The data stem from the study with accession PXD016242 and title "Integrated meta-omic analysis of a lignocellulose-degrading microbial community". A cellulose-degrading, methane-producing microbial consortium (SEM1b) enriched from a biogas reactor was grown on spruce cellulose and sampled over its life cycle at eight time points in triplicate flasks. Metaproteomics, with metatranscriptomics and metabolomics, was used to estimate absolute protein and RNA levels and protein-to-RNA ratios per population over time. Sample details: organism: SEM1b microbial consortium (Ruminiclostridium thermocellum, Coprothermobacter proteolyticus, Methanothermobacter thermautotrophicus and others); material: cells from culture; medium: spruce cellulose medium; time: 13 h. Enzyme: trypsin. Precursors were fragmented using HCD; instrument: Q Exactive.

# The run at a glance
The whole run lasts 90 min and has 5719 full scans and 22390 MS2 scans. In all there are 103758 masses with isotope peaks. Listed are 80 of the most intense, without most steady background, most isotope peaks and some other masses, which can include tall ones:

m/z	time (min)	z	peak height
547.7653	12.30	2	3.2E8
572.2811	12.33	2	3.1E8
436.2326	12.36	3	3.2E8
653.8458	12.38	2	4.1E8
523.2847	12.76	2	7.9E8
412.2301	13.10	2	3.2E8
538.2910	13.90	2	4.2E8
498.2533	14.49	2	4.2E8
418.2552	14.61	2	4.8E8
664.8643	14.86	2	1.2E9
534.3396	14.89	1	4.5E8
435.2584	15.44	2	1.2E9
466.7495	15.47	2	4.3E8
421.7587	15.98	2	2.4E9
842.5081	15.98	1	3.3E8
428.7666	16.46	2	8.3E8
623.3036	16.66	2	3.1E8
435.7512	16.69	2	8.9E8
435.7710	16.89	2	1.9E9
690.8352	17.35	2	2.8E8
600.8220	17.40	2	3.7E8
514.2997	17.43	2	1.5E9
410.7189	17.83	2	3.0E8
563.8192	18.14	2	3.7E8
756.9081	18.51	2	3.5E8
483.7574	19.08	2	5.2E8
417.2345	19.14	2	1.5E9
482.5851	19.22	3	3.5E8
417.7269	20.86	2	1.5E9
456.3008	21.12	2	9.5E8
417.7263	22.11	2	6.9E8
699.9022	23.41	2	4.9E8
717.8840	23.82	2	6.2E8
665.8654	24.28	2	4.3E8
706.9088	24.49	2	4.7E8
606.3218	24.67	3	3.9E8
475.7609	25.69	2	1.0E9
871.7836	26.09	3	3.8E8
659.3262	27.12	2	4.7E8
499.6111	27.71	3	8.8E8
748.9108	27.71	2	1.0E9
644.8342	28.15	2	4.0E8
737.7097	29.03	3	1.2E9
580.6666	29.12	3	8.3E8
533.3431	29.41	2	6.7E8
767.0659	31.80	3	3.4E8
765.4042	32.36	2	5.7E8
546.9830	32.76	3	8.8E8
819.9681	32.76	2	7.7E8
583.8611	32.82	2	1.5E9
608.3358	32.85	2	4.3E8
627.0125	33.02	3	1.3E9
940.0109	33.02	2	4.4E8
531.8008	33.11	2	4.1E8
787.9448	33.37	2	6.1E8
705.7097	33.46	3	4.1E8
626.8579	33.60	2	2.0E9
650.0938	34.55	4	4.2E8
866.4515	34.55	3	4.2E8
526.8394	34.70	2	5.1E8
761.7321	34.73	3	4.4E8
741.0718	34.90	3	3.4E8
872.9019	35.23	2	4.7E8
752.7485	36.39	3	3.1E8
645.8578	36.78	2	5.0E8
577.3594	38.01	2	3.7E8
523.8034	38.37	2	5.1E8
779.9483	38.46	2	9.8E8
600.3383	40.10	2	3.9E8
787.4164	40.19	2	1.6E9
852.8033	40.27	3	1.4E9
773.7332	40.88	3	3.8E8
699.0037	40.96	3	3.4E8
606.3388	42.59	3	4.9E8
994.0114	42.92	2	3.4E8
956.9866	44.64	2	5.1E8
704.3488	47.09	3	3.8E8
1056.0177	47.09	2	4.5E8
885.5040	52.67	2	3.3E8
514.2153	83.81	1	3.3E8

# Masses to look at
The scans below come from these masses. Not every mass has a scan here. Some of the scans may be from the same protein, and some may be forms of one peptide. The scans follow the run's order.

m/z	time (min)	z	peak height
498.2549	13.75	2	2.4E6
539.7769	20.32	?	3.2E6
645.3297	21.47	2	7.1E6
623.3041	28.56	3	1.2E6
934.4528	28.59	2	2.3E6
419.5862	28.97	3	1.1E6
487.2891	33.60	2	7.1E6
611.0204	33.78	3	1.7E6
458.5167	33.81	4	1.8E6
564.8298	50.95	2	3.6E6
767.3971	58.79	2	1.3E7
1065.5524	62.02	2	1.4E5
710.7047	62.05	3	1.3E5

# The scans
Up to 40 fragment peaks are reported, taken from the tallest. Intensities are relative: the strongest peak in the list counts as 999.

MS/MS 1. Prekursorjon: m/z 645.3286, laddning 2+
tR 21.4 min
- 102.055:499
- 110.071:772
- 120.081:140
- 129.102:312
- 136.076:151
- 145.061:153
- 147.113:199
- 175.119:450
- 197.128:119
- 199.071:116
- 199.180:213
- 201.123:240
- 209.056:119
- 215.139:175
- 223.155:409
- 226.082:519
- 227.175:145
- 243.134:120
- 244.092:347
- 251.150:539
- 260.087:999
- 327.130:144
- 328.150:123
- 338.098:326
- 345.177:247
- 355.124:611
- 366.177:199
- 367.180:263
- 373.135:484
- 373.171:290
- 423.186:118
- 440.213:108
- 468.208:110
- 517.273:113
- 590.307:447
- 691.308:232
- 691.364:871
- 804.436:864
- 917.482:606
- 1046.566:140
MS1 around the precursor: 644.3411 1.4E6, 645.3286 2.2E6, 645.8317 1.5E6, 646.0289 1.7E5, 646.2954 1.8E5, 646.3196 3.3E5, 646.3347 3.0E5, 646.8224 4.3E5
Fragment ions: 175.119 y1, 590.307 y5, 804.436 y7, 1046.566 y9, 244.092 b2, 373.135 b3, 226.082 b2-18, 355.124 b3-18, 468.208 b4-18, 102.055 a1, 197.128 int(IT-18), 199.180 int(II-28), 215.139 int(IT), 227.175 int(II), 243.134 int(EI)
Top candidate: ENEIITGMVQR
ID confidence: 99%
Close rivals: none close

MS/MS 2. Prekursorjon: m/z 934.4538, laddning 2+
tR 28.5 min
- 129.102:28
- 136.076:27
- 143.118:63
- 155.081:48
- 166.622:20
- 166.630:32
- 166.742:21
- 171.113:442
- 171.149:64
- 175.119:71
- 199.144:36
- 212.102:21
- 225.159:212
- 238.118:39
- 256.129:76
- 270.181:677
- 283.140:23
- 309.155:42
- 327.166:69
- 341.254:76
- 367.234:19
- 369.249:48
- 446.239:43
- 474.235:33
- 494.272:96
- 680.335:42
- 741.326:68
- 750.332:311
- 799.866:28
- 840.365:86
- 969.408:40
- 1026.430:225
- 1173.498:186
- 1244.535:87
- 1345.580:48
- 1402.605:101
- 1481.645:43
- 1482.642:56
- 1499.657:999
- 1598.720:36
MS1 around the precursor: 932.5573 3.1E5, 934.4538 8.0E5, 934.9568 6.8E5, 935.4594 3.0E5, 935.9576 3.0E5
Fragment ions: 175.119 y1, 494.272 y4, 680.335 y6, 840.365 y7, 969.408 y8, 1026.430 y9, 1173.498 y10, 1244.535 y11, 1345.580 y12, 1402.605 y13, 1499.657 y14, 750.332 y14^2+, 1598.720 y15, 799.866 y15^2+, 171.113 b2, 270.181 b3, 369.249 b4, 1481.645 y14-18, 1482.642 y14-17, 741.326 y14-18^2+, 143.118 a2, 341.254 a4, 155.081 int(PG), 171.149 int(VV-28), 199.144 int(VV), 238.118 int(PGT-18), 256.129 int(PGT), 327.166 int(PGTA), 367.234 int(AVVP), 474.235 int(PGTAF), 136.076 imm Y
Top candidate: VAVVPGTAFGEC(+57.02)GEGYVR
ID confidence: 99%
Close rivals: none close

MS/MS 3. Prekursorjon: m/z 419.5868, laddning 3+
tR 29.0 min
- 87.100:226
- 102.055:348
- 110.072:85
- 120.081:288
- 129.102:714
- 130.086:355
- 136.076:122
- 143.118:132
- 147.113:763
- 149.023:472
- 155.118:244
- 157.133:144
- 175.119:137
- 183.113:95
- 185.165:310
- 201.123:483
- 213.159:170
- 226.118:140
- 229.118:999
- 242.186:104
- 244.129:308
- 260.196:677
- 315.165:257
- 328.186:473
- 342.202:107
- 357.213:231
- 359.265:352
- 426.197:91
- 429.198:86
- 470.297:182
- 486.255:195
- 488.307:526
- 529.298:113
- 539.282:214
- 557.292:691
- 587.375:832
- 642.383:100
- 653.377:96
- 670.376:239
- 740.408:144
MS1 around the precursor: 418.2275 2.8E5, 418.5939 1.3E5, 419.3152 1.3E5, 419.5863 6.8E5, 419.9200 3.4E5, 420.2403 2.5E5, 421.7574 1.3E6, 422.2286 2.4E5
Fragment ions: 147.113 y1, 260.196 y2, 359.265 y3, 488.307 y4, 587.375 y5, 244.129 b2, 357.213 b3, 486.255 b4, 557.292 b5, 670.376 b6, 129.102 y1-18, 130.086 y1-17, 242.186 y2-18, 470.297 y4-18, 226.118 b2-18, 539.282 b5-18, 529.298 a5, 642.383 a6, 185.165 int(IV-28), 201.123 int(DL-28), 213.159 int(IV), 229.118 int(DL), 328.186 int(VEV), 342.202 int(IVE), 429.198 int(DLEA), 102.055 imm E
Top candidate: KDLEAIVEVLK
ID confidence: 99%
Close rivals: none close

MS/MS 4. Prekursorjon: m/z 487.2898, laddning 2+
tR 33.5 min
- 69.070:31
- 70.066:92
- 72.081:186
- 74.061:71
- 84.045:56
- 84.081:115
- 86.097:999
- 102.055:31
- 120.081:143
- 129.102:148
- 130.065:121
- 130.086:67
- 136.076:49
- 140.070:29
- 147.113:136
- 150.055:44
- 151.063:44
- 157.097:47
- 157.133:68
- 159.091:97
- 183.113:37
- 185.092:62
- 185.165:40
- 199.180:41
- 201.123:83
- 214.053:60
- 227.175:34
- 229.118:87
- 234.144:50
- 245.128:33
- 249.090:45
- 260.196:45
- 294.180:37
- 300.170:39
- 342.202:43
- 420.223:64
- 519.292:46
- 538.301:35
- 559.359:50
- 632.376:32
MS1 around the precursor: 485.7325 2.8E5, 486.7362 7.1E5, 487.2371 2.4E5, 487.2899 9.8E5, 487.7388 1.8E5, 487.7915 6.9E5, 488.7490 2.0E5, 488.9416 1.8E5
Fragment ions: 147.113 y1, 234.144 y2, 420.223 y3, 519.292 y4, 632.376 y5, 229.118 b2, 342.202 b3, 129.102 y1-18, 130.086 y1-17, 201.123 a2, 199.180 int(II-28), 227.175 int(II), 72.081 imm V, 84.081 imm K-17, 86.097 imm L/I, 159.091 imm W
Top candidate: IDIIVWSK
ID confidence: 99%
Close rivals: none close

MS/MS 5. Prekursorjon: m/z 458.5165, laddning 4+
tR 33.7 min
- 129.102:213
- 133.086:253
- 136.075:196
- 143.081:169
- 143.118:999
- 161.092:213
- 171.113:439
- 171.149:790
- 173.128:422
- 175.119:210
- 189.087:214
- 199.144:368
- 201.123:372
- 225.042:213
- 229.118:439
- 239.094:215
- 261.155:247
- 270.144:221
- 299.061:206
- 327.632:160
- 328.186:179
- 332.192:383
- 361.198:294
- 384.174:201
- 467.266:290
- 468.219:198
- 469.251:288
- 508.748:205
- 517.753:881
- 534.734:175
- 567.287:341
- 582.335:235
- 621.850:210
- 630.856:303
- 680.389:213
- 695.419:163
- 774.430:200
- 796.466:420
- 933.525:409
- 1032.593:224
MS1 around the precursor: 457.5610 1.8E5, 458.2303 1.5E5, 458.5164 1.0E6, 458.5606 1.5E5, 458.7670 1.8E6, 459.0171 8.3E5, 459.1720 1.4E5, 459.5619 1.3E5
Fragment ions: 261.155 y3, 332.192 y4, 469.251 y5, 582.335 y6, 695.419 y7, 796.466 y8, 933.525 y9, 467.266 y9^2+, 1032.593 y10, 630.856 y12^2+, 680.389 y13^2+, 774.430 y15^2+, 171.113 b2, 129.102 y1-18, 621.850 y12-18^2+, 143.118 a2, 161.092 int(ST-28), 171.149 int(VV-28), 173.128 int(IS-28), 189.087 int(ST), 199.144 int(VV), 201.123 int(IS), 229.118 int(VE), 328.186 int(VEV)
Top candidate: LGISTVEVVHTILHAGGK
ID confidence: 99%
Close rivals: none close

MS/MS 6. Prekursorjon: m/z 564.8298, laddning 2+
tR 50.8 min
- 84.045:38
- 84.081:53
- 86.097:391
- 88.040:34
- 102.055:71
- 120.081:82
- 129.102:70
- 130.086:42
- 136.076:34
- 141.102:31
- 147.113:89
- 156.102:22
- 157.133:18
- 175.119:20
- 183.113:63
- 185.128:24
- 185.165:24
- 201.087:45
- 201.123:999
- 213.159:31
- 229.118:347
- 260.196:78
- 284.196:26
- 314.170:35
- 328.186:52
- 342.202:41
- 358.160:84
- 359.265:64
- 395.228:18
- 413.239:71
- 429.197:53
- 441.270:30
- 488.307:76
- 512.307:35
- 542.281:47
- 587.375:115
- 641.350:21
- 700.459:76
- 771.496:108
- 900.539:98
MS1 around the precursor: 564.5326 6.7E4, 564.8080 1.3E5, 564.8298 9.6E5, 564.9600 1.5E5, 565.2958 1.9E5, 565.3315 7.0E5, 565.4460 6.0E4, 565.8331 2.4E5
Relative to scan 3, the neutral mass is about 128.09 Da lighter. Recurring here: that scan's y1, y2, y3, y4 and y5. Moved by the same mass: that scan's b3 to 229.118 (b2 here), b4 to 358.160 (b3 here), b5 to 429.197 (b4 here), b6 to 542.281 (b5 here).
Fragment ions: 147.113 y1, 260.196 y2, 359.265 y3, 488.307 y4, 587.375 y5, 700.459 y6, 771.496 y7, 900.539 y8, 229.118 b2, 358.160 b3, 429.197 b4, 542.281 b5, 641.350 b6, 129.102 y1-18, 130.086 y1-17, 88.040 a1, 201.123 a2, 157.133 int(AI-28), 185.128 int(AI), 185.165 int(IV-28), 201.087 int(EA), 213.159 int(IV), 284.196 int(AIV), 314.170 int(LEA), 328.186 int(VEV), 342.202 int(IVE), 413.239 int(EAIV), 441.270 int(IVEV), 84.045 imm E-18, 84.081 imm K-17, 86.097 imm L/I, 102.055 imm E
Top candidate: DLEAIVEVLK
ID confidence: 99%
Close rivals: none close

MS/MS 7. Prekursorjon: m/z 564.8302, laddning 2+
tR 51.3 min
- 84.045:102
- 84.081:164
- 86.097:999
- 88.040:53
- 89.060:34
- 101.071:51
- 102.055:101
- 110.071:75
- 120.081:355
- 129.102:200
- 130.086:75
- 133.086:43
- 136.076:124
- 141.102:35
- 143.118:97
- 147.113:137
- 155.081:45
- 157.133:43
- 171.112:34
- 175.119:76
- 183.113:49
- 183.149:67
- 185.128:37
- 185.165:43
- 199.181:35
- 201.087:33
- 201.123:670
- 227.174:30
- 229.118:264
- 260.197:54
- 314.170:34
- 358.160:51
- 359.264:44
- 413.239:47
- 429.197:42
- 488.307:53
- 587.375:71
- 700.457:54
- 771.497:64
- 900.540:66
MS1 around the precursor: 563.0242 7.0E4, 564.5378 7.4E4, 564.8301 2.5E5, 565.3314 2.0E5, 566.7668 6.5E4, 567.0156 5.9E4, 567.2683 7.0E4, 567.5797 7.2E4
Same precursor as scan 6 and at about the same time. Shared peaks include scan 6's y1, y2, y3, y4, y5, y6, y7 and y8.
Fragment ions: 147.113 y1, 260.197 y2, 359.264 y3, 488.307 y4, 587.375 y5, 700.457 y6, 771.497 y7, 900.540 y8, 229.118 b2, 358.160 b3, 429.197 b4, 129.102 y1-18, 130.086 y1-17, 88.040 a1, 201.123 a2, 157.133 int(AI-28), 185.128 int(AI), 201.087 int(EA), 314.170 int(LEA), 413.239 int(EAIV), 84.045 imm E-18, 84.081 imm K-17, 86.097 imm L/I, 102.055 imm E
Top candidate: DLEAIVEVLK
ID confidence: 99%
Close rivals: none close

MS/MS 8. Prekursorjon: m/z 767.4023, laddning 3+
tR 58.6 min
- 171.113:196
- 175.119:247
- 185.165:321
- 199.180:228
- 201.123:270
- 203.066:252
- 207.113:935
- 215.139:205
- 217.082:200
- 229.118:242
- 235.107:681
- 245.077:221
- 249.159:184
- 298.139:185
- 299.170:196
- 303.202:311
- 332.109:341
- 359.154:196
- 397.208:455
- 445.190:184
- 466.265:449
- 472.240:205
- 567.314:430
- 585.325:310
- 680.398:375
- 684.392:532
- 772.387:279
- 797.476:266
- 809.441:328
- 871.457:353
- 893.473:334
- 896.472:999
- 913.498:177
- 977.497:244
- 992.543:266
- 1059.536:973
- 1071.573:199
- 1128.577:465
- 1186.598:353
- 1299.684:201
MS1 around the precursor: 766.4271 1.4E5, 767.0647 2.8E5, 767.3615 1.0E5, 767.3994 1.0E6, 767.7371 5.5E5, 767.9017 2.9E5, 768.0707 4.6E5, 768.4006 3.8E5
Fragment ions: 303.202 y3, 466.265 y4, 567.314 y5, 680.398 y6, 809.441 y7, 896.472 y8, 1059.536 y9, 359.154 b3, 472.240 b4, 585.325 b5, 684.392 b6, 797.476 b7, 1128.577 b10, 201.123 int(IS), 203.066 int(SD), 215.139 int(LT), 217.082 int(SE), 229.118 int(DI), 245.077 int(DE), 332.109 int(SDE), 445.190 int(ISDE)
Top candidate: DKDIIVISDEIYSELTYGVK
ID confidence: 99%
Close rivals: none close
Likely interfering peptide: AYLDSLVDFIYSK [z=2] - 235.107 b2, 397.208 y3, 772.387 y6, 871.457 y7, 1071.573 y9, 1186.598 y10, 1299.684 y11

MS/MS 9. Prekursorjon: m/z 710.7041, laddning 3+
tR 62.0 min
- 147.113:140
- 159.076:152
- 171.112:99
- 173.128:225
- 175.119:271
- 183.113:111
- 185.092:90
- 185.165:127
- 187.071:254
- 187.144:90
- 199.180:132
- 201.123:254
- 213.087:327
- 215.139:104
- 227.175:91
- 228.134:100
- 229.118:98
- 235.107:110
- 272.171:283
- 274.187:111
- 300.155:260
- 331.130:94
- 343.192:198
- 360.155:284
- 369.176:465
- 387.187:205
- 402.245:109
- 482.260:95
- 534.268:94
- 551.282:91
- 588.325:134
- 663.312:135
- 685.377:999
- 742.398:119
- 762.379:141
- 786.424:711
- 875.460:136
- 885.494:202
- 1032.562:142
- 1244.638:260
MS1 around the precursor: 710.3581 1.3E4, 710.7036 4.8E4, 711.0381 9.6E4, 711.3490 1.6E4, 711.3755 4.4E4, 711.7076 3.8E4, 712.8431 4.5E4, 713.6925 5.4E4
Fragment ions: 175.119 y1, 402.245 y3, 588.325 y4, 685.377 y5, 343.192 y5^2+, 786.424 y6, 885.494 y7, 1032.562 y8, 1244.638 y10, 187.071 b2, 300.155 b3, 387.187 b4, 369.176 b4-18, 482.260 b5-18, 159.076 a2, 171.112 int(IG), 173.128 int(IS-28), 183.113 int(IS-18), 185.092 int(PD-28), 201.123 int(IS), 213.087 int(PD), 228.134 int(NI), 360.155 int(PDF)
Top candidate: DAISLSIGEPDFVTPWNIR
ID confidence: 99%
Close rivals: none close

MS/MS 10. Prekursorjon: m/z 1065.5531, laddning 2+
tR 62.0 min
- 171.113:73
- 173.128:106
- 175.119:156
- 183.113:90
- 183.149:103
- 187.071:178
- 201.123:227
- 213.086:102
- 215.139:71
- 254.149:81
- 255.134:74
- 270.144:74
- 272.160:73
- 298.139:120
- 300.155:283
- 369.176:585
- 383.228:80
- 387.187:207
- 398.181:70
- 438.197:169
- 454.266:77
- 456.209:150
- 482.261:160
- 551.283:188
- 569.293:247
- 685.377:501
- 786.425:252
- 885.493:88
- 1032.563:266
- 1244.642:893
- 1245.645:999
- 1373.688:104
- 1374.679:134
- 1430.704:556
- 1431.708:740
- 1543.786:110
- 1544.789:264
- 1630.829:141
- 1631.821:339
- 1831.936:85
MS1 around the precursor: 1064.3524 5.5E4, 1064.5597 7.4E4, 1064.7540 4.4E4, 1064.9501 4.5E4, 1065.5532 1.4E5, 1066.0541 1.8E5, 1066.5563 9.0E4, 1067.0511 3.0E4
Same neutral mass as scan 9, at another charge and at about the same time. Recurring here: scan 9's b3, b4, y1, y5, y6, y7, y8 and y10.
Fragment ions: 175.119 y1, 685.377 y5, 786.425 y6, 885.493 y7, 1032.563 y8, 1244.642 y10, 1373.688 y11, 1430.704 y12, 1543.786 y13, 1630.829 y14, 187.071 b2, 300.155 b3, 387.187 b4, 369.176 b4-18, 482.261 b5-18, 569.293 b6-18, 272.160 a3, 171.113 int(IG), 173.128 int(IS-28), 183.113 int(IS-18), 201.123 int(IS), 213.086 int(PD), 398.181 int(PWN), 1245.645 y10 13C, 1431.708 y12 13C
Top candidate: DAISLSIGEPDFVTPWNIR
ID confidence: 99%
Close rivals: none close

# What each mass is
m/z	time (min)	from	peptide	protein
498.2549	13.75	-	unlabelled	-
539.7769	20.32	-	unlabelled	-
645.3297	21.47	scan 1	ENEIITGMVQR	nusA
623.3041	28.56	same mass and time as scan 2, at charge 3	VAVVPGTAFGEC(+57.02)GEGYVR	Aminotransferase (A3DCC2)
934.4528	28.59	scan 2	VAVVPGTAFGEC(+57.02)GEGYVR	Aminotransferase (A3DCC2)
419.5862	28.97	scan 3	KDLEAIVEVLK	Aminotransferase (A3DCC2)
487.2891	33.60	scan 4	IDIIVWSK	nusA
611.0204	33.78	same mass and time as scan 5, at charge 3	LGISTVEVVHTILHAGGK	gyrB
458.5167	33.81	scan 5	LGISTVEVVHTILHAGGK	gyrB
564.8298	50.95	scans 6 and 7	DLEAIVEVLK	Aminotransferase (A3DCC2)
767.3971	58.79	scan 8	DKDIIVISDEIYSELTYGVK	Aminotransferase (A3DCC2)
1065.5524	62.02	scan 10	DAISLSIGEPDFVTPWNIR	Aminotransferase (A3DCC2)
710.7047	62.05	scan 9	DAISLSIGEPDFVTPWNIR	Aminotransferase (A3DCC2)

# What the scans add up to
- Scans 1 and 4: 2 peptides of Transcription termination/antitermination protein NusA (nusA, A0A1H2YD19, Tepidimicrobium xylanilyticum). These scans cover residues 134-144 and 270-277 of its 349 residues.
- Scans 2, 3, 6, 7, 8, 9 and 10: 5 peptides of Aminotransferase (Cthe_0363, A3DCC2, Acetivibrio thermocellus). These scans cover residues 31-49, 184-214 and 346-363 of its 390 residues.